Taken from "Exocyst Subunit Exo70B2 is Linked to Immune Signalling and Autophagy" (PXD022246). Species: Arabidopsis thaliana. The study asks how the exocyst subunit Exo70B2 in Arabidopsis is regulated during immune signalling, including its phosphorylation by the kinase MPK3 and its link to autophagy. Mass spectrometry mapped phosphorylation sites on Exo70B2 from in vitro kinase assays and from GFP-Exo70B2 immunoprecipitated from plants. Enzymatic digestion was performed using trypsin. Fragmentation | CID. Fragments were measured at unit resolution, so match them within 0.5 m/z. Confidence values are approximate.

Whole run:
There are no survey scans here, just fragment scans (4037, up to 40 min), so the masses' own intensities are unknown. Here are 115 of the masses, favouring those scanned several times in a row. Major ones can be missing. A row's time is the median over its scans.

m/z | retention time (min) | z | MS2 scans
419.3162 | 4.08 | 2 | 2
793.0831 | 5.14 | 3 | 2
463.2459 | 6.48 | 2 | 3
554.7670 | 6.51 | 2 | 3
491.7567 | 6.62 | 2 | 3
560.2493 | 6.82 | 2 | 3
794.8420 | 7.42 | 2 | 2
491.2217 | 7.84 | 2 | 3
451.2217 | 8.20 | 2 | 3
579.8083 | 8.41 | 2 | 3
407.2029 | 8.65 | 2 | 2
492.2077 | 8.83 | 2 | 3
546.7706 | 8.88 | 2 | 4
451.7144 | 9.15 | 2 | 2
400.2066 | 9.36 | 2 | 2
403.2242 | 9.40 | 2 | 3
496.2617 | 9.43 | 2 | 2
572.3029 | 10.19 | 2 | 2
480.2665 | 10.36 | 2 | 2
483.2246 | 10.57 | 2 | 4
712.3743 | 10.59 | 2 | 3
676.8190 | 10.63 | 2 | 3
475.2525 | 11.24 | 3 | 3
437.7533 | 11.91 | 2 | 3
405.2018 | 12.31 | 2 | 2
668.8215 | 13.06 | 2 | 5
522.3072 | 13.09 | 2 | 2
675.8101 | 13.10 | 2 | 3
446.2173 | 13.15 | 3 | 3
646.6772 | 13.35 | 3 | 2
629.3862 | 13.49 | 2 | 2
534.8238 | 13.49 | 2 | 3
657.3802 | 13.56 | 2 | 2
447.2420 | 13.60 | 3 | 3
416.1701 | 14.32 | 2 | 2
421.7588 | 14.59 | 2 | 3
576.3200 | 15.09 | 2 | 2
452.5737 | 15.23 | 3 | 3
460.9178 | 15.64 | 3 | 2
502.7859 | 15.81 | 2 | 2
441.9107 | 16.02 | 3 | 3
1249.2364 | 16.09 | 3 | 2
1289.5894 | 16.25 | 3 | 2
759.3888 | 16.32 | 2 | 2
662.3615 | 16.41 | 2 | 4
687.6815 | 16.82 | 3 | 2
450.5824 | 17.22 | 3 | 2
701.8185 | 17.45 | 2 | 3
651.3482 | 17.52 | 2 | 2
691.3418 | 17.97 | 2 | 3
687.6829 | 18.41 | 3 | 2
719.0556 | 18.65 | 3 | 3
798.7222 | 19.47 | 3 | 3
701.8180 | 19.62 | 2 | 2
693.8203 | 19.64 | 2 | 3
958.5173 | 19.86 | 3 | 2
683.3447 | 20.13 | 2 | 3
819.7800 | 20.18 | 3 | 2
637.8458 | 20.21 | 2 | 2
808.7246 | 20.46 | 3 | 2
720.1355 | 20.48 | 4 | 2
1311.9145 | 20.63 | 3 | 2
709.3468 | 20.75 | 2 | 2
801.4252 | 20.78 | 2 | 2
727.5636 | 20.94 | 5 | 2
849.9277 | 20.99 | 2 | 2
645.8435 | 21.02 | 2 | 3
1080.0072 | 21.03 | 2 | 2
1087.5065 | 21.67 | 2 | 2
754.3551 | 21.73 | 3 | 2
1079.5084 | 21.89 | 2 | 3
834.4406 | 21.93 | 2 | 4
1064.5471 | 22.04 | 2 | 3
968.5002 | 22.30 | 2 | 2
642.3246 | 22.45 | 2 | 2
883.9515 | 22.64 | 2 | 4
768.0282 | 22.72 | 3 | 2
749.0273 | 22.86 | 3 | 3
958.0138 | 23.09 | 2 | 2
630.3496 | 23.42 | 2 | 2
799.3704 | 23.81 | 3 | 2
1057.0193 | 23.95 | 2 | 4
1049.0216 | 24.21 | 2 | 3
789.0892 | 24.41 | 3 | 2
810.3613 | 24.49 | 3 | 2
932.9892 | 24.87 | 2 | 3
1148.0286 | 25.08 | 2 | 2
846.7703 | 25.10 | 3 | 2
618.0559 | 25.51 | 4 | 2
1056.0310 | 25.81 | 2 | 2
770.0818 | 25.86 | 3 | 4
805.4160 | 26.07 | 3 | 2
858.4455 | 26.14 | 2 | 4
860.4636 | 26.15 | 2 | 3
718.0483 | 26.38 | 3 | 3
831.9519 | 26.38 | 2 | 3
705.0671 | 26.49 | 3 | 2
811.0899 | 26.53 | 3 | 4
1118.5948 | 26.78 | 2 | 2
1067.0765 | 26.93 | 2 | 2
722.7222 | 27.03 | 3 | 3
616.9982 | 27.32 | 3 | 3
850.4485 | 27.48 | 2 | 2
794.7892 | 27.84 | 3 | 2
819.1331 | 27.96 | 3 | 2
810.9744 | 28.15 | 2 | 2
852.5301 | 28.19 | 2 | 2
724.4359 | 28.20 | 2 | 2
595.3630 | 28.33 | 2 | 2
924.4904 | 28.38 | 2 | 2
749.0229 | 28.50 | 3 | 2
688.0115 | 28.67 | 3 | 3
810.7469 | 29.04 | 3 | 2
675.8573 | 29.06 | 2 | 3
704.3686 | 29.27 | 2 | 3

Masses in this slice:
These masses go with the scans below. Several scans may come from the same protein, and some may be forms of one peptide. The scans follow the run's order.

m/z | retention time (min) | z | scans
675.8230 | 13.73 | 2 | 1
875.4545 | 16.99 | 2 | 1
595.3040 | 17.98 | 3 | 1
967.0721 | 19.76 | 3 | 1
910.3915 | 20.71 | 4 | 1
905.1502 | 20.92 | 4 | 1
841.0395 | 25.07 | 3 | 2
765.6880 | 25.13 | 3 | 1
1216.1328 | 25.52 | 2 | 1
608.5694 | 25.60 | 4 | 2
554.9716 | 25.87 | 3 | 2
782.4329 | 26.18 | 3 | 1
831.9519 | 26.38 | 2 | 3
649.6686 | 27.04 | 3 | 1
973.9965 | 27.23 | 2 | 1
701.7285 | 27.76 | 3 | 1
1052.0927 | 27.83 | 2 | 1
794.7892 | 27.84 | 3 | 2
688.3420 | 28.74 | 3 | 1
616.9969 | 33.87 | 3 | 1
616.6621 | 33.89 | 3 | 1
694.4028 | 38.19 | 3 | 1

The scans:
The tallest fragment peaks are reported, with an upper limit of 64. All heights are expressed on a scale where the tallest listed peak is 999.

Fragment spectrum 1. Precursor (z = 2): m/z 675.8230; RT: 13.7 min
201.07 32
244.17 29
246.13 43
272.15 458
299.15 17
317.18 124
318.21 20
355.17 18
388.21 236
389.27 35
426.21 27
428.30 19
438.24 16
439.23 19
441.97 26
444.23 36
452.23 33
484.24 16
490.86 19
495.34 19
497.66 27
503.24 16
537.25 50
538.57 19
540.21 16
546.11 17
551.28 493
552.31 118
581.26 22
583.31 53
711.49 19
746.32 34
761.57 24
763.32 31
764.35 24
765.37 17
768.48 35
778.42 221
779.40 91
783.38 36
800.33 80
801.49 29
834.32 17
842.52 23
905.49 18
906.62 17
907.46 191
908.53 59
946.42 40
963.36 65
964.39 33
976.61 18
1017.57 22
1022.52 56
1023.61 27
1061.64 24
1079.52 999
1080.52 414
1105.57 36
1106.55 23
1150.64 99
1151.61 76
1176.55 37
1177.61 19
Fragment matches: y2 = 246.13, y3 = 317.18, y4 = 388.21, y5 = 551.28, y7 = 778.42, y8 = 907.46, y9 = 1022.52, y10 = 1079.52, y11 = 1150.64, b2 = 201.07, b3 = 272.15, b5 = 444.23, b8 = 800.33, b9 = 963.36, b11 = 1105.57, b12 = 1176.55, y10-H2O = 1061.64, b5-H2O = 426.21, b8-NH3 = 783.38, b9-NH3 = 946.42, a3 = 244.17, y4 M+1 = 389.27, y5 M+1 = 552.31, y7 M+1 = 779.40, b8 M+1 = 801.49, y8 M+1 = 908.53, b9 M+1 = 964.39, y9 M+1 = 1023.61, y10 M+1 = 1080.52, b11 M+1 = 1106.55, y11 M+1 = 1151.61, b12 M+1 = 1177.61
Best match: AEAGDENLYAAAR, 0.90

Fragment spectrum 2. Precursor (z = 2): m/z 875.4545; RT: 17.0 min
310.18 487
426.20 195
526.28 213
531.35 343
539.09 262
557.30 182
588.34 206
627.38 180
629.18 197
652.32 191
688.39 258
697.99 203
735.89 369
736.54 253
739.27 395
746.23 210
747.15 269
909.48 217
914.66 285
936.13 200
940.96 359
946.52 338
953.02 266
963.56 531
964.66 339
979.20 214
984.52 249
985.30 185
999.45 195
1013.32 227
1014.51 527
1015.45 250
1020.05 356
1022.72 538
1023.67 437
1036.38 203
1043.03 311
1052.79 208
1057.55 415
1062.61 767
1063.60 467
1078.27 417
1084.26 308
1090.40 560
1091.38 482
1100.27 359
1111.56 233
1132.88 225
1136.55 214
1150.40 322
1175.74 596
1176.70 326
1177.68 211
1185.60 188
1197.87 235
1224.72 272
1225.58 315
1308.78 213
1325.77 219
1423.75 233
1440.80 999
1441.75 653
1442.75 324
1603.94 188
Fragment matches: y2 = 310.18, y4 = 526.28, y6 = 736.54, y8 = 963.56, y9 = 1062.61, y10 = 1175.74, y10++ = 588.34, b7 = 688.39, b10 = 1014.51, b11 = 1111.56, b12 = 1224.72, b13 = 1325.77, b14 = 1440.80, b15 = 1603.94, b6-H2O = 557.30, b13-NH3 = 1308.78, b14-NH3 = 1423.75, y8 M+1 = 964.66, b10 M+1 = 1015.45, y9 M+1 = 1063.60, y10 M+1 = 1176.70, b14 M+1 = 1441.75
Best match: DTSDGVIVARPITDYK, 0.99

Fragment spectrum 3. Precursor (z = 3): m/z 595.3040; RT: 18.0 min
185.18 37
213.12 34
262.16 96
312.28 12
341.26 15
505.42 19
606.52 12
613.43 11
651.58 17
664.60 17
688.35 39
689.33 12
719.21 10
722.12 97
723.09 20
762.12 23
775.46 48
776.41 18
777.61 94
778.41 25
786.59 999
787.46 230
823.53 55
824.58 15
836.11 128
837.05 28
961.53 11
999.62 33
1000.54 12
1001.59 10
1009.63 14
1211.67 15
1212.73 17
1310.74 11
Fragment matches: y2 = 262.16, y6 = 688.35, y7 = 775.46, y8 = 961.53, y12++ = 722.12, y13++ = 786.59, y14++ = 836.11, b2 = 213.12, b5 = 613.43, b7 = 823.53, b8 = 1009.63, b10 = 1211.67, b13++ = 762.12, y13-H2O++ = 777.61, a2 = 185.18, y6 M+1 = 689.33, y7 M+1 = 776.41, b7 M+1 = 824.58
Best match: IVEDRPIWSDPVDSR, 0.99

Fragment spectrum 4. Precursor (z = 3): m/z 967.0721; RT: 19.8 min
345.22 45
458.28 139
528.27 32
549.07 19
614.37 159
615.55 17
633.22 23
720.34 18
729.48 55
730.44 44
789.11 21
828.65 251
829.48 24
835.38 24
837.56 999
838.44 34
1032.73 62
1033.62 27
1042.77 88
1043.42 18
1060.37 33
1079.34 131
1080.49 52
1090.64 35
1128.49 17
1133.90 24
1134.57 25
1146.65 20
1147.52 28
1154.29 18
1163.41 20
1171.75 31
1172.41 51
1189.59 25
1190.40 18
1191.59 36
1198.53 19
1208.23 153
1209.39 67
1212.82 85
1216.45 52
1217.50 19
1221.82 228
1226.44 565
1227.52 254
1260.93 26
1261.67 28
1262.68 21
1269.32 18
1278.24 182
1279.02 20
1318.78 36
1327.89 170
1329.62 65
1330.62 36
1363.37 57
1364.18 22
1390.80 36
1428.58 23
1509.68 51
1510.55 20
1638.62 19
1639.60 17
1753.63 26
Fragment matches: y3 = 345.22, y4 = 458.28, y6 = 614.37, y7 = 729.48, y12 = 1261.67, y15++ = 789.11, y16++ = 837.56, y20++ = 1090.64, y21++ = 1133.90, y22++ = 1191.59, b6 = 633.22, b7 = 720.34, b8 = 835.38, b10 = 1079.34, b11 = 1226.44, b14 = 1509.68, b15 = 1638.62, b16 = 1753.63, b19++ = 1042.77, b23++ = 1221.82, b24++ = 1278.24, b25++ = 1327.89, y16-H2O++ = 828.65, b23-H2O++ or b23-NH3++ = 1212.82, y6 M+1 = 615.55, b10 M+1 = 1080.49, b11 M+1 = 1227.52, y12 M+1 = 1262.68, b14 M+1 = 1510.55, b15 M+1 = 1639.60
Best match: APDSFDSDDEFPGEEDNDTSDGVIVAR, 0.99

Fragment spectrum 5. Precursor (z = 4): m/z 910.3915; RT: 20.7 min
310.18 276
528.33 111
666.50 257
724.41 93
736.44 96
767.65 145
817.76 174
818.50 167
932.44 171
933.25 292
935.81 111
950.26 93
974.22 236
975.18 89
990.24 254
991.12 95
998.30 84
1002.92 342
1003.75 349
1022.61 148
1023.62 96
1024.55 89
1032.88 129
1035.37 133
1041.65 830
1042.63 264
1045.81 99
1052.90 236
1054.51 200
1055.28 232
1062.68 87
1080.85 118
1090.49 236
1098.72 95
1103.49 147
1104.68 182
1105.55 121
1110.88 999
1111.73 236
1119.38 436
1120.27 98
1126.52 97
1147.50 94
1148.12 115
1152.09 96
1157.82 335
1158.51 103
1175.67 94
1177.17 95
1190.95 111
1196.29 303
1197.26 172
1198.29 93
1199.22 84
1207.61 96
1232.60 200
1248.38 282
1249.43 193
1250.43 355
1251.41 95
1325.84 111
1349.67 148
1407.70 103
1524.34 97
Against scan 2, this peptide measures about 1888.64 Da heavier. Shared peaks include scan 2's y2, y6, y9 and y10.
Fragment matches: y2 = 310.18, y6 = 736.44, y9 = 1062.68, y10 = 1175.67, y12++ = 666.50, y14++ = 767.65, y18++ = 990.24, y19++ = 1054.51, y21++ = 1147.50, y22++ = 1196.29, y31+++ = 1157.82, b9 = 950.26, b11 = 1248.38, b23++ = 1232.60, y17++ or b9-H2O = 932.44, b18++ or y27+++ = 1002.92, y20++ or y30+++ = 1119.38, b11 M+1 = 1249.43
Best match: APDSFDSDDEFPGEEDNDTSDGVIVARPITDYK + a sodium ion in place of a proton (+21.982 Da) (site open), 0.90

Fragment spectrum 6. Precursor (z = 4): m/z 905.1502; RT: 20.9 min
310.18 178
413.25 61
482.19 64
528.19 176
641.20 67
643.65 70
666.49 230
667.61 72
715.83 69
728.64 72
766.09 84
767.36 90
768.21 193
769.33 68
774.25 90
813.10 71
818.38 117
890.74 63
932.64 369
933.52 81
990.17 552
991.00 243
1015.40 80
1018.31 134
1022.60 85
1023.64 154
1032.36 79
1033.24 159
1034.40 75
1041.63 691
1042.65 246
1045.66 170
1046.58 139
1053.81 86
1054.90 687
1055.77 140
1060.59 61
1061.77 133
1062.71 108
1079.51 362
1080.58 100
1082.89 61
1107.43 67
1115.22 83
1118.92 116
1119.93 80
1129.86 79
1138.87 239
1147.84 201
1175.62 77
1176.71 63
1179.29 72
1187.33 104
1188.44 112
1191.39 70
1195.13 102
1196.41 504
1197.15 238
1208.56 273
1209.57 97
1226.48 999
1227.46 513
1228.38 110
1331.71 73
Fragment matches: y2 = 310.18, y8++ = 482.19, y10 = 1175.62, y12 = 1331.71, y12++ = 666.49, y14++ = 767.36, y17++ = 932.64, y18++ = 990.17, y19++ = 1054.90, y20++ = 1118.92, y21++ = 1147.84, y22++ = 1196.41, y29+++ = 1082.89, b10 = 1079.51, b11 = 1226.48, y22-H2O++ = 1187.33, b11-H2O = 1208.56, y9-NH3 or y19-H2O++ = 1045.66, b10 M+1 = 1080.58, y10 M+1 = 1176.71, b11-H2O M+1 = 1209.57, b11 M+1 = 1227.46
Best match: APDSFDSDDEFPGEEDNDTSDGVIVARPITDYK with an M+1 precursor, 0.85

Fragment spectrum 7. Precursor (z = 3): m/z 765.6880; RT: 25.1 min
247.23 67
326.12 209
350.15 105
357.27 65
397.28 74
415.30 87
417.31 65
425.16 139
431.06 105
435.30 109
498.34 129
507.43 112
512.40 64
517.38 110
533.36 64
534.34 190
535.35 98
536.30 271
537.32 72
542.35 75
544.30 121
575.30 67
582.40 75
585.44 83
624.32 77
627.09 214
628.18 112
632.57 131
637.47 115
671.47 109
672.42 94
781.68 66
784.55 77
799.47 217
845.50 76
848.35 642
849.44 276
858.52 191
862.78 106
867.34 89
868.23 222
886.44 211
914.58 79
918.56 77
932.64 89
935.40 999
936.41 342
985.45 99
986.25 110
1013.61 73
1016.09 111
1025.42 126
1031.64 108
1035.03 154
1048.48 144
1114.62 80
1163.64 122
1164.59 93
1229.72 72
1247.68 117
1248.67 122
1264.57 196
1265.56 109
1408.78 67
Fragment matches: y2 = 326.12, y3 = 425.16, y6 = 848.35, y7 = 935.40, y8 = 1048.48, y9 = 1163.64, y9++ = 582.40, y10 = 1264.57, y15++ = 867.34, y18++ = 1025.42, b2 = 247.23, b8 = 845.50, b9 = 932.64, b10 = 1031.64, b12 = 1247.68, b18++ = 985.45, y4-H2O = 536.30, y15-H2O++ = 858.52, y18-H2O++ = 1016.09, b5-H2O = 544.30, b9-H2O = 914.58, b10-H2O = 1013.61, b10-H2O++ = 507.43, b11-H2O = 1114.62, b12-H2O = 1229.72, a5 = 534.34, y6 M+1 = 849.44, y7 M+1 = 936.41, y9 M+1 = 1164.59, y10 M+1 = 1265.56
Best match: VFSDLPVSSVTDLSFM(+15.99)EVC(+47.98)R, 0.90

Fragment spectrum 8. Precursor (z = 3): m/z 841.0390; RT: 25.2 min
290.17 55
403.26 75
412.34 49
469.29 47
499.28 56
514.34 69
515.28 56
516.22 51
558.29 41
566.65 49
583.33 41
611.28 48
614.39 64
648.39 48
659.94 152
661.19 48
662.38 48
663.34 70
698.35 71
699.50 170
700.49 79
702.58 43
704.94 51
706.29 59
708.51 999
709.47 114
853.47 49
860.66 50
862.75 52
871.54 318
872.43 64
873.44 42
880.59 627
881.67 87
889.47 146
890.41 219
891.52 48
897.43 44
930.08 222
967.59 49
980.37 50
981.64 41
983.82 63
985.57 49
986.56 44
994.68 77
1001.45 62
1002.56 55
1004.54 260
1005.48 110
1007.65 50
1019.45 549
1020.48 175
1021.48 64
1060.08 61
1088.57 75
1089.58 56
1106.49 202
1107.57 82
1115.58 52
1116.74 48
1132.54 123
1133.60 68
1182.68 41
Fragment matches: y2 = 290.17, y3 = 403.26, y7 = 889.47, y8 = 1004.54, y9 = 1132.54, y10++ = 659.94, y11++ = 708.51, y14++ = 880.59, y15++ = 930.08, b6 = 663.34, b8 = 890.41, b9 = 1019.45, b10 = 1106.49, b18++ = 1060.08, y4-H2O = 514.34, y11-H2O++ = 699.50, b9-H2O = 1001.45, y14-H2O++ or y7-H2O = 871.54, b8 M+1 = 891.52, y8 M+1 = 1005.48, b9 M+1 = 1020.48, b10 M+1 = 1107.57, y9 M+1 = 1133.60
Best match: GLSM(+15.99)EEVQESPWQDLEDEIDR, 0.99

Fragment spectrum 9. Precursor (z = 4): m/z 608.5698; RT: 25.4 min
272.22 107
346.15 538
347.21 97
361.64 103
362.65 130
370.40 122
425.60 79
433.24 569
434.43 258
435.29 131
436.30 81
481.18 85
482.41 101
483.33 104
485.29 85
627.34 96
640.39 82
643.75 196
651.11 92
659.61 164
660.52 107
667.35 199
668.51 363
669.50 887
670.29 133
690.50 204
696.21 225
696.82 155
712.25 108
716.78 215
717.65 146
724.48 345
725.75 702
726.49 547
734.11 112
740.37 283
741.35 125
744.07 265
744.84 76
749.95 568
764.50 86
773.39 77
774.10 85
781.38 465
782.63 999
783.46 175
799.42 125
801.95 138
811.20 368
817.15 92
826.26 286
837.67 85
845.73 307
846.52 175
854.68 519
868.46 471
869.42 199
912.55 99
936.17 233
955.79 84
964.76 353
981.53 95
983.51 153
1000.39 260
Fragment matches: y3 = 346.15, y4 = 433.24, y7 = 724.48, y8 = 781.38, y10 = 981.53, y13++ = 668.51, y16++ = 811.20, y23+++ = 749.95, b4 = 370.40, b5 = 485.29, b8 = 740.37, b11 = 983.51, b15++ = 725.75, b17++ = 826.26, b18++ = 854.68, b19++ = 936.17, b20++ = 964.76, b21++ = 1000.39, b17-H2O++ = 817.15, b14++ or b7 = 669.50, y15++ or b16++ = 782.63, y9 or b10 = 868.46, b8 M+1 = 741.35
Best match: ALGKDPSAAGDILQILSGYGASGNR, 0.99

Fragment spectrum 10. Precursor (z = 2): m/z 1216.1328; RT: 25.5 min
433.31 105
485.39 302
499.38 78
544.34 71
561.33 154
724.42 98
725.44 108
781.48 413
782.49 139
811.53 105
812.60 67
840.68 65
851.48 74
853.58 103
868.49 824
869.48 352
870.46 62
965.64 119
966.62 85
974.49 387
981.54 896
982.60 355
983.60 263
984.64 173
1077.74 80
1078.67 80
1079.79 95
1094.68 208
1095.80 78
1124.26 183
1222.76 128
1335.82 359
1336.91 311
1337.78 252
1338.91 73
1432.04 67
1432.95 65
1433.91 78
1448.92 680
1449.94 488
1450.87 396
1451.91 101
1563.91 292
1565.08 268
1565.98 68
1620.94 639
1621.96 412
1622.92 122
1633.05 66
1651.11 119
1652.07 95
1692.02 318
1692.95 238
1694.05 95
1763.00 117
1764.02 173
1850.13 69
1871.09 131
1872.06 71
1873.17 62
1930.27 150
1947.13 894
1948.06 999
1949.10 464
The same neutral mass as scan 9, in a different charge state and at about the same time. Shared peaks include scan 9's b5, b11, y4, y7, y8 and y10.
Fragment matches: y4 = 433.31, y6 = 561.33, y7 = 724.42, y8 = 781.48, y9 = 868.49, y10 = 981.54, y11 = 1094.68, y12 = 1222.76, y13 = 1335.82, y14 = 1448.92, y15 = 1563.91, y16 = 1620.94, y17 = 1692.02, y18 = 1763.00, y19 = 1850.13, y20 = 1947.13, y20++ = 974.49, y23++ = 1124.26, b5 = 485.39, b9 = 811.53, b11 = 983.60, b17 = 1651.11, b19 = 1871.09, y6-NH3 = 544.34, b11-H2O = 965.64, b12-H2O = 1078.67, b15-NH3 = 1433.91, b17-H2O = 1633.05, a10 = 840.68, y8 M+1 = 782.49, b9 M+1 = 812.60, y9 M+1 = 869.48, y10 M+1 = 982.60, b11 M+1 = 984.64, y13 M+1 = 1336.91, y14 M+1 = 1449.94, y15 M+1 = 1565.08, y16 M+1 = 1621.96, b17 M+1 = 1652.07, y17 M+1 = 1692.95, b19 M+1 = 1872.06, y20 M+1 = 1948.06
Best match: ALGKDPSAAGDILQILSGYGASGNR, 0.99

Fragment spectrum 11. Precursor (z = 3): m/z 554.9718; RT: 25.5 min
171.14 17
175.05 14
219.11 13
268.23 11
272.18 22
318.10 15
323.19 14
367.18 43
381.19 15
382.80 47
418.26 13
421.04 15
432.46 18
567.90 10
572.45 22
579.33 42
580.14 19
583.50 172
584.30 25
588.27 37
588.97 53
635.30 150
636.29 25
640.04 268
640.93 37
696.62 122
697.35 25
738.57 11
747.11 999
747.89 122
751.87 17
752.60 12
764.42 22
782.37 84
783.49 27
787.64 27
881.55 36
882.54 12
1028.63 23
Fragment matches: y5 = 635.30, y6 = 782.37, y9++ = 583.50, y10++ = 640.04, y11++ = 696.62, y12++ = 747.11, b2 = 171.14, b3 = 272.18, b9 = 1028.63, b10++ = 588.27, y13-H2O++ = 787.64, b4-H2O = 367.18, b10-H2O++ = 579.33, y5 M+1 = 636.29, y6 M+1 = 783.49
Best match: AVTLIFHVFFPSER, 0.99

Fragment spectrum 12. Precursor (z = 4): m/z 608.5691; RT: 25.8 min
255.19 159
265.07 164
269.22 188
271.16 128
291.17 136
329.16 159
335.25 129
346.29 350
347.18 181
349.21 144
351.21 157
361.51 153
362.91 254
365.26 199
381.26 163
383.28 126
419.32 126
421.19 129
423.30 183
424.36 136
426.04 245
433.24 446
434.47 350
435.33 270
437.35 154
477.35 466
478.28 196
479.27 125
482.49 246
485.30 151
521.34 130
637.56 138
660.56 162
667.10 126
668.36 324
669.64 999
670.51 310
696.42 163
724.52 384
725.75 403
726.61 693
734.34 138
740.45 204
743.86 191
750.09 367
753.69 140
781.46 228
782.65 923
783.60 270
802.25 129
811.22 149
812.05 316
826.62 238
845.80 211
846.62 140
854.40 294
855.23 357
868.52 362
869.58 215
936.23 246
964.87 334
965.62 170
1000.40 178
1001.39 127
Same precursor as scan 9 and at about the same time. Recurring here: that scan's b21++, y3, y4, y7, y8, y13++, y16++ and y23+++.
Fragment matches: y3 = 346.29, y4 = 433.24, y7 = 724.52, y7++ = 362.91, y8 = 781.46, y13++ = 668.36, y16++ = 811.22, y23+++ = 750.09, b5 = 485.30, b7++ = 335.25, b8 = 740.45, b14++ = 669.64, b19++ = 936.23, b20++ = 964.87, b21++ = 1000.40, y15++ or b16++ = 782.65, y9 or b10 = 868.52
Best match: ALGKDPSAAGDILQILSGYGASGNR, 0.99

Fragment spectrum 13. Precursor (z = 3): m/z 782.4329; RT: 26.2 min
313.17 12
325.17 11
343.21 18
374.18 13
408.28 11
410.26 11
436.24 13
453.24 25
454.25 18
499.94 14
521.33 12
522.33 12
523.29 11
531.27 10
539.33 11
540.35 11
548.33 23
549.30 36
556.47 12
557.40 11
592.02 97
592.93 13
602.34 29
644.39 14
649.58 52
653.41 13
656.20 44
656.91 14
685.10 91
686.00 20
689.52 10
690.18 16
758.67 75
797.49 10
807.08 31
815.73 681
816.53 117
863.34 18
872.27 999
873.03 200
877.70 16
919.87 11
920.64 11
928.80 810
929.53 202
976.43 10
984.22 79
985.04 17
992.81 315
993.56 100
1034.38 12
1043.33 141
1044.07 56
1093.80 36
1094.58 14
Fragment matches: y11++ = 592.02, y12++ = 649.58, y13++ = 685.10, y14++ = 758.67, y15++ = 815.73, y16++ = 872.27, y17++ = 928.80, y18++ = 992.81, y19++ = 1043.33, b6 = 602.34
Best match: GTTTQLLNFADAIALGSRLPER with an M+1 precursor, 0.85

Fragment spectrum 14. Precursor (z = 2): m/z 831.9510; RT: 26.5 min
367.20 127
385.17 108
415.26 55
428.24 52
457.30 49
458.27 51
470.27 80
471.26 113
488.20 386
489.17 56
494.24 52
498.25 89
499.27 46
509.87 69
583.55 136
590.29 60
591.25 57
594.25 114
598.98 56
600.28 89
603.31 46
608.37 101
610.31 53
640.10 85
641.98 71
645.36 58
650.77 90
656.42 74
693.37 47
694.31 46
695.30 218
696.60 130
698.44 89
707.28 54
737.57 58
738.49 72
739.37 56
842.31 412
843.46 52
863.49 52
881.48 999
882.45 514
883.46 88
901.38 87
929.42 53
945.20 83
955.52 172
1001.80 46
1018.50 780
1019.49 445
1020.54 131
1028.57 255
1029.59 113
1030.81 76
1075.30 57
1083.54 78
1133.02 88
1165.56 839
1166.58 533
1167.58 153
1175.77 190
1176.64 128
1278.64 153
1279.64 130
Same neutral mass as scan 11, at another charge. Recurring here: scan 11's b9, y9++, y10++ and y11++.
Fragment matches: y4 = 488.20, y7 = 881.48, y8 = 1018.50, y8++ = 509.87, y9 = 1165.56, y9++ = 583.55, y10 = 1278.64, y10++ = 640.10, y11++ = 696.60, b4 = 385.17, b5 = 498.25, b6 = 645.36, b9 = 1028.57, b10 = 1175.77, y4-NH3 = 471.26, b4-H2O = 367.20, a5 = 470.27, y4 M+1 = 489.17, y7 M+1 = 882.45, y8 M+1 = 1019.49, b9 M+1 = 1029.59, y9 M+1 = 1166.58, b10 M+1 = 1176.64, y10 M+1 = 1279.64
Best match: AVTLIFHVFFPSER, 0.99

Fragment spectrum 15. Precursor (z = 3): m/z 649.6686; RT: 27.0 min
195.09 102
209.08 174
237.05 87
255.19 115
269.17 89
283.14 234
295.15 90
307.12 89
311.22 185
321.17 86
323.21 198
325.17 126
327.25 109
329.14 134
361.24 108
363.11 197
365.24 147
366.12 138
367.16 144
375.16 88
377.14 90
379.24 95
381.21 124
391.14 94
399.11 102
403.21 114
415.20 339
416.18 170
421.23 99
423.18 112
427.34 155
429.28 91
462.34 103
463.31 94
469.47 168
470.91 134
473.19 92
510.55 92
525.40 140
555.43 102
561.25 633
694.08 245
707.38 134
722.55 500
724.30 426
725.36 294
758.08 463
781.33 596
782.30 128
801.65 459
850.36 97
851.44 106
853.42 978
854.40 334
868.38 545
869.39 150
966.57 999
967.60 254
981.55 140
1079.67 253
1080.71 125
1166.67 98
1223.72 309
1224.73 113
Relative to scan 12, the neutral mass is about 484.26 Da lighter. The peaks in common include scan 12's y7 and y8. Shifted by that mass, divided by the ion's charge: scan 12's b19++ to 694.08 (b14++ here), b20++ to 722.55 (b15++ here), b21++ to 758.08 (b16++ here).
Fragment matches: y6 = 561.25, y7 = 724.30, y8 = 781.33, y8++ = 391.14, y9 = 868.38, y10 = 981.55, b4 = 327.25, b9 = 853.42, b10 = 966.57, b11 = 1079.67, b12 = 1166.67, b13 = 1223.72, b14++ = 694.08, b15++ = 722.55, b16++ = 758.08, b17++ = 801.65, y3-NH3 = 329.14, y4-H2O = 415.20, y9-H2O = 850.36, b8-H2O or y7-NH3 = 707.38, b9 M+1 = 854.40, y9 M+1 = 869.39, b10 M+1 = 967.60, b11 M+1 = 1080.71, b13 M+1 = 1224.73
Best match: PSAAGDILQILSGYGASGNR, 0.90

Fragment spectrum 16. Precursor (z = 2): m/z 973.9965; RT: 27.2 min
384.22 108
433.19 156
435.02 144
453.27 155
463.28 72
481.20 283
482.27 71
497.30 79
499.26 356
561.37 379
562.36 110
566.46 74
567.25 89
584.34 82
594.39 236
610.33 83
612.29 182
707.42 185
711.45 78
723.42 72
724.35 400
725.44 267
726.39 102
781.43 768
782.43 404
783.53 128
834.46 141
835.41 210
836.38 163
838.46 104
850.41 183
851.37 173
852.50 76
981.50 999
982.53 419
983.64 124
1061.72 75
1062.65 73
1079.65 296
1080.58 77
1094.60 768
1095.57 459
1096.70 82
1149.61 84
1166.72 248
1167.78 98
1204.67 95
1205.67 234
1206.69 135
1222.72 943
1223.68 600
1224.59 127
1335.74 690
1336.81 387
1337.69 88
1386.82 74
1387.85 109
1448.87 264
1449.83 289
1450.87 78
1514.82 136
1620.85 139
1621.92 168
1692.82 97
Same neutral mass as scan 15, at another charge and at about the same time. The peaks in common include that scan's b11, b12, y6, y7, y8 and y10.
Fragment matches: y4 = 433.19, y6 = 561.37, y7 = 724.35, y8 = 781.43, y10 = 981.50, y11 = 1094.60, y12 = 1222.72, y13 = 1335.74, y14 = 1448.87, y16 = 1620.85, b5 = 384.22, b6 = 499.26, b7 = 612.29, b8 = 725.44, b11 = 1079.65, b12 = 1166.72, b14 = 1386.82, b16 = 1514.82, y9-H2O = 850.41, y12-H2O = 1204.67, b6-H2O = 481.20, b7-H2O = 594.39, b8-H2O = 707.42, b9-H2O = 835.41, b11-H2O = 1061.72, b12-NH3 = 1149.61, a7 = 584.34, b13-H2O or y12-NH3 = 1205.67, b6-H2O M+1 = 482.27, y6 M+1 = 562.36, b8 M+1 = 726.39, y8 M+1 = 782.43, y10 M+1 = 982.53, b11 M+1 = 1080.58, y11 M+1 = 1095.57, b12 M+1 = 1167.78, y13 M+1 = 1336.81, y14 M+1 = 1449.83, y16 M+1 = 1621.92
Best match: PSAAGDILQILSGYGASGNR, 0.99

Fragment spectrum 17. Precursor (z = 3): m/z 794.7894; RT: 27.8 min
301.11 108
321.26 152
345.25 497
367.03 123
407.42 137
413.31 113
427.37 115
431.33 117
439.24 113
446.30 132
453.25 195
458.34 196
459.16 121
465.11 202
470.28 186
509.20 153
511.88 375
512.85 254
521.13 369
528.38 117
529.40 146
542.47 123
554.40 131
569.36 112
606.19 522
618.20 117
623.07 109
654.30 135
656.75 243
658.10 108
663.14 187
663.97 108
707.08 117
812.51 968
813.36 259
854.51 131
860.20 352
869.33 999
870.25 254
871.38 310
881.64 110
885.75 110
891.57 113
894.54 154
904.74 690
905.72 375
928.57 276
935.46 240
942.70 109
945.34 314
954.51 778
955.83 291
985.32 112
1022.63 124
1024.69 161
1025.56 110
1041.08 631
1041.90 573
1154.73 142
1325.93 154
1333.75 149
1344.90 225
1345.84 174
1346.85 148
Fragment matches: y10++ = 529.40, b8 = 854.51, b12++ = 606.19, b13 = 1325.93, b17++ = 869.33, b18++ = 904.74, b19++ = 954.51, y4-H2O = 458.34, b10-H2O = 1022.63, b17-H2O++ = 860.20, b19-H2O++ = 945.34, b16++ or y8-H2O = 812.51
Best match: IVIEALQSSVIGDLNAIAVRMVA, 0.55

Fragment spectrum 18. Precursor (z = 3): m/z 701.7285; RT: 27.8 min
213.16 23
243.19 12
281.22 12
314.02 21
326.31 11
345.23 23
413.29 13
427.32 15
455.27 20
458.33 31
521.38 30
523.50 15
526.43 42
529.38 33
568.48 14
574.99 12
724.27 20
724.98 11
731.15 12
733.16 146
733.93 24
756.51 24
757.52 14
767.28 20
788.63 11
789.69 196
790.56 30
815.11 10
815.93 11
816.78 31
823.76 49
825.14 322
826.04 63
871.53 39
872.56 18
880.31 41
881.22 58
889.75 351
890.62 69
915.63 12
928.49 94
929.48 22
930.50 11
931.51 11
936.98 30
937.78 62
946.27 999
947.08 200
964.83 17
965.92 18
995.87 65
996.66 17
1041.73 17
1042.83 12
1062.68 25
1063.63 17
Fragment matches: no assignments
Best match: not identified

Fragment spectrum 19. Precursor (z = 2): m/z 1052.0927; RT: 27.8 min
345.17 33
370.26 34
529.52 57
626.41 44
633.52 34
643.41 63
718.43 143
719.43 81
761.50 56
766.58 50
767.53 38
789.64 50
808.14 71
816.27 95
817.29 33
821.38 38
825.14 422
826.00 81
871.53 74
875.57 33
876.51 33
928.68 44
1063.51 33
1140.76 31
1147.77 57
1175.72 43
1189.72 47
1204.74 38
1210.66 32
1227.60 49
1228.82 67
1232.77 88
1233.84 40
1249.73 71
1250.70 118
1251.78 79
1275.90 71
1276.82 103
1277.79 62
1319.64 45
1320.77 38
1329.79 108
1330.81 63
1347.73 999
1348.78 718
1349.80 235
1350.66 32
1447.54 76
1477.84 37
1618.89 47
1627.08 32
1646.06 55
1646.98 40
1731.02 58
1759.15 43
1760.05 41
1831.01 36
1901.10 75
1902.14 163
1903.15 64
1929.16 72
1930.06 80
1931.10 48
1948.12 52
Fragment matches: y3 = 345.17, y5 = 529.52, y8 = 871.53, y9 = 928.68, y11 = 1140.76, y12 = 1227.60, y16 = 1627.08, b8 = 876.51, b11 = 1175.72, b12 = 1232.77, b13 = 1347.73, b19 = 1929.16, y6-NH3 = 626.41, y12-NH3 = 1210.66, b13-H2O = 1329.79, a6 = 633.52, a7 = 761.50, a11 = 1147.77, a12 = 1204.74, a17 = 1731.02, a19 = 1901.10, b12 M+1 = 1233.84, b13 M+1 = 1348.78, b19 M+1 = 1930.06
Best match: IVIEALQSSVIGDLNAIAVR and a sodium ion in place of a proton (+21.982 Da), position not fixed by the fragments, 0.90

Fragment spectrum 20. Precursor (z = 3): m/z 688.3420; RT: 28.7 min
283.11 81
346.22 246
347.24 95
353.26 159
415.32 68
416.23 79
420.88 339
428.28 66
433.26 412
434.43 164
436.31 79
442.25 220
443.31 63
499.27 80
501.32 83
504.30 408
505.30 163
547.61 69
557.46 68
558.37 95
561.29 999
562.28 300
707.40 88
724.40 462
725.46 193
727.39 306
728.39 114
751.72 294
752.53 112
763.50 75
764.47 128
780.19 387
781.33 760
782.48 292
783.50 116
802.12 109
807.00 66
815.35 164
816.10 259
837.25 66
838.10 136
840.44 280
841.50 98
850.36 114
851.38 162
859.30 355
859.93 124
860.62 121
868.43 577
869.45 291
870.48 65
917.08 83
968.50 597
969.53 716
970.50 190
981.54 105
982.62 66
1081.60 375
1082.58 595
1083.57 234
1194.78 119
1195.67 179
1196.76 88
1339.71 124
Compared with scan 15, the neutral mass is about 116.02 Da heavier. Recurring here: scan 15's y6, y7, y8, y9 and y10. Moved by the same mass, divided by the ion's charge: scan 15's b9 to 969.53 (b10 here), b10 to 1082.58 (b11 here), b11 to 1195.67 (b12 here), b13 to 1339.71 (b14 here), b15++ to 780.19 (b16++ here).
Fragment matches: y3 = 346.22, y4 = 433.26, y5 = 504.30, y6 = 561.29, y7 = 724.40, y8 = 781.33, y9 = 868.43, y10 = 981.54, b5 = 442.25, b6 = 499.27, b8 = 727.39, b9 = 840.44, b9++ = 420.88, b10 = 969.53, b11 = 1082.58, b12 = 1195.67, b14 = 1339.71, b16++ = 780.19, b17++ = 816.10, b18++ = 859.30, y4-H2O = 415.32, y4-NH3 = 416.23, y7-NH3 = 707.40, y8-H2O = 763.50, y9-NH3 = 851.38, y17-H2O++ = 838.10, y19-H2O++ = 917.08, b4-H2O = 353.26, b17-H2O++ = 807.00, y9-H2O or b18-H2O++ = 850.36, y4 M+1 = 434.43, b5 M+1 = 443.31, y5 M+1 = 505.30, y6 M+1 = 562.28, b8 M+1 = 728.39, y8 M+1 = 782.48, b9 M+1 = 841.50, y9 M+1 = 869.45, b10 M+1 = 970.50, y10 M+1 = 982.62, b11 M+1 = 1083.57, b12 M+1 = 1196.76
Best match: DPSAAGDILQ(+0.98)ILSGYGASGNR, 0.85 or DPSAAGDILQILSGYGASGNR with an M+1 precursor, 0.10
The extra dalton could be deamidation or an isotope peak.

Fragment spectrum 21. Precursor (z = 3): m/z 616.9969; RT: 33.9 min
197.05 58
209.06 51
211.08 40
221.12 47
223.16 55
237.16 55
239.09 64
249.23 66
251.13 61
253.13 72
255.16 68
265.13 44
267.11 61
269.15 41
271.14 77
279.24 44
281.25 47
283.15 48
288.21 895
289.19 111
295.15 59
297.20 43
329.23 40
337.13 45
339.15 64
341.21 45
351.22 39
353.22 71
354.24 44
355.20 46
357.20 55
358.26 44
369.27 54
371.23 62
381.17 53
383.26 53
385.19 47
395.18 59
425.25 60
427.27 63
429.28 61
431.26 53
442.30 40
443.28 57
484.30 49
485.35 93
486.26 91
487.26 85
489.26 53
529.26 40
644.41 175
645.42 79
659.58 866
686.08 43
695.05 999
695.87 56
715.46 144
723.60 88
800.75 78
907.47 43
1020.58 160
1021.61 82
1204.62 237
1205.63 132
Fragment matches: y2 = 288.21, y6 = 644.41, y7 = 715.46, b2 = 249.23, b8 = 907.47, b9 = 1020.58, b11 = 1204.62, b12++ = 659.58, b13++ = 695.05, b14++ = 723.60, y4-H2O = 442.30, y4-NH3 = 443.28, a2 = 221.12, b9 M+1 = 1021.61, b11 M+1 = 1205.63
Best match: TFLDSVDELLAIAGDLR with an M+1 precursor, 0.90

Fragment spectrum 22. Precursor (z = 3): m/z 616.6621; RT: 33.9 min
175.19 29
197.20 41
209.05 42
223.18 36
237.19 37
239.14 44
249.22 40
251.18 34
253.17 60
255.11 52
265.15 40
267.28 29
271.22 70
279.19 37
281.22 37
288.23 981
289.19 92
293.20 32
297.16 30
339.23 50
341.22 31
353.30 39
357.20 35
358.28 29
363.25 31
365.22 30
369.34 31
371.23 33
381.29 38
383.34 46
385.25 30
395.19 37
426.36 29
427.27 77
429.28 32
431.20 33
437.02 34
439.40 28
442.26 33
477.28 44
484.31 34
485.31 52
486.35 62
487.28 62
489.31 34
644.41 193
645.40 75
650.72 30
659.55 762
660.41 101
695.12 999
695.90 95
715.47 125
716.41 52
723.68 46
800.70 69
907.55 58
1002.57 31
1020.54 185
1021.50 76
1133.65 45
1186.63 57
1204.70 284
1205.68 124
Fragment matches: y1 = 175.19, y2 = 288.23, y6 = 644.41, y7 = 715.47, y15++ = 800.70, b2 = 249.22, b4 = 477.28, b8 = 907.55, b9 = 1020.54, b10 = 1133.65, b11 = 1204.70, b12++ = 659.55, b13++ = 695.12, y2-NH3 = 271.22, y3-H2O = 385.25, y4-H2O = 442.26, b9-H2O = 1002.57, b11-H2O = 1186.63, y7 M+1 = 716.41, b9 M+1 = 1021.50, b11 M+1 = 1205.68
Best match: TFLDSVDELLAIAGDLR, 0.99

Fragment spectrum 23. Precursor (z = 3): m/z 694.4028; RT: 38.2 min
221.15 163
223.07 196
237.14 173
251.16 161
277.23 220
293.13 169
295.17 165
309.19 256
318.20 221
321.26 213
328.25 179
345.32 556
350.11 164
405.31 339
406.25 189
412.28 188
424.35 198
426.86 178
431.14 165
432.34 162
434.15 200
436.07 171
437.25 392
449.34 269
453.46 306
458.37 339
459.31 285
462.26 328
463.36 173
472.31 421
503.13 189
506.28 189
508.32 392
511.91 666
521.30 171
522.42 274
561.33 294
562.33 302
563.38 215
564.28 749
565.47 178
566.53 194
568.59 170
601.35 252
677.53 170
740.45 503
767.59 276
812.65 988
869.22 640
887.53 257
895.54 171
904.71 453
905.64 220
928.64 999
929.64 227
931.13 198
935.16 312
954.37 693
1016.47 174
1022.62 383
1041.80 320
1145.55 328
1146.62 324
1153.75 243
Relative to scan 19, this peptide measures about 21.98 Da lighter. Recurring here: scan 19's y3 and y9. Moved by the same mass: that scan's b11 to 1153.75.
Fragment matches: y3 = 345.32, y4 = 458.37, y9 = 928.64, y10 = 1041.80, y18++ = 935.16, b7 = 767.59, b11 = 1153.75, b16++ = 812.65, b17++ = 869.22, b18++ = 904.71, b19++ = 954.37, y3-NH3 = 328.25, b10-H2O++ = 511.91, b11-H2O++ = 568.59, y9 M+1 = 929.64
Best match: IVIEALQSSVIGDLNAIAVR, 0.90

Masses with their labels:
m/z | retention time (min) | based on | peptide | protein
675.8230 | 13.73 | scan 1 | AEAGDENLYAAAR | EXO70B2
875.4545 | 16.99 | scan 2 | DTSDGVIVARPITDYK | EXO70B2
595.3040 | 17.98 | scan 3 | IVEDRPIWSDPVDSR | EXO70B2
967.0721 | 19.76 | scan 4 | APDSFDSDDEFPGEEDNDTSDGVIVAR | EXO70B2
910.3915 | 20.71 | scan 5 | APDSFDSDDEFPGEEDNDTSDGVIVARPITDYK and a sodium ion in place of a proton (+21.982 Da), position not fixed by the fragments | EXO70B2
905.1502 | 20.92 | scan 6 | APDSFDSDDEFPGEEDNDTSDGVIVARPITDYK with an M+1 precursor | EXO70B2
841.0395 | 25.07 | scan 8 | GLSM(+15.99)EEVQESPWQDLEDEIDR | EXO70B2
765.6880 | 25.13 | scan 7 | VFSDLPVSSVTDLSFM(+15.99)EVC(+47.98)R | EXO70B2
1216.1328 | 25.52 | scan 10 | ALGKDPSAAGDILQILSGYGASGNR | EXO70B2
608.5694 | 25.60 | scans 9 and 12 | ALGKDPSAAGDILQILSGYGASGNR | EXO70B2
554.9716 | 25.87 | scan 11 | AVTLIFHVFFPSER | EXO70B2
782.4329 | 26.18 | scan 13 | GTTTQLLNFADAIALGSRLPER with an M+1 precursor | EXO70B2
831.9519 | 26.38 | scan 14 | AVTLIFHVFFPSER | EXO70B2
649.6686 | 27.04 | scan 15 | PSAAGDILQILSGYGASGNR | EXO70B2
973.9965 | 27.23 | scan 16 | PSAAGDILQILSGYGASGNR | EXO70B2
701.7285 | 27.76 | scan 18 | unlabelled | -
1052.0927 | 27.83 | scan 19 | IVIEALQSSVIGDLNAIAVR and a sodium ion in place of a proton (+21.982 Da), position not fixed by the fragments | EXO70B2
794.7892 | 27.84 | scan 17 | IVIEALQSSVIGDLNAIAVRMVA (uncertain) | EXO70B2, if the peptide is right
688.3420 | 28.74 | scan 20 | DPSAAGDILQ(+0.98)ILSGYGASGNR | EXO70B2
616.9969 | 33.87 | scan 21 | TFLDSVDELLAIAGDLR with an M+1 precursor | EXO70B2
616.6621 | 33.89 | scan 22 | TFLDSVDELLAIAGDLR | EXO70B2
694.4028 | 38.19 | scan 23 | IVIEALQSSVIGDLNAIAVR | EXO70B2

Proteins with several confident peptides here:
- Scans 1, 2, 3, 4, 5, 6, 7, 8, 9, 10, 11, 12, 13, 14, 15, 16, 19, 20, 21, 22 and 23: 14 peptides of Exocyst complex component EXO70B2 (EXO70B2, Q9LMJ4). These scans cover residues 2-14, 19-43, 75-106, 143-195, 228-248, 252-265 and 271-312 of its 599 residues. Scan 17 may belong here too.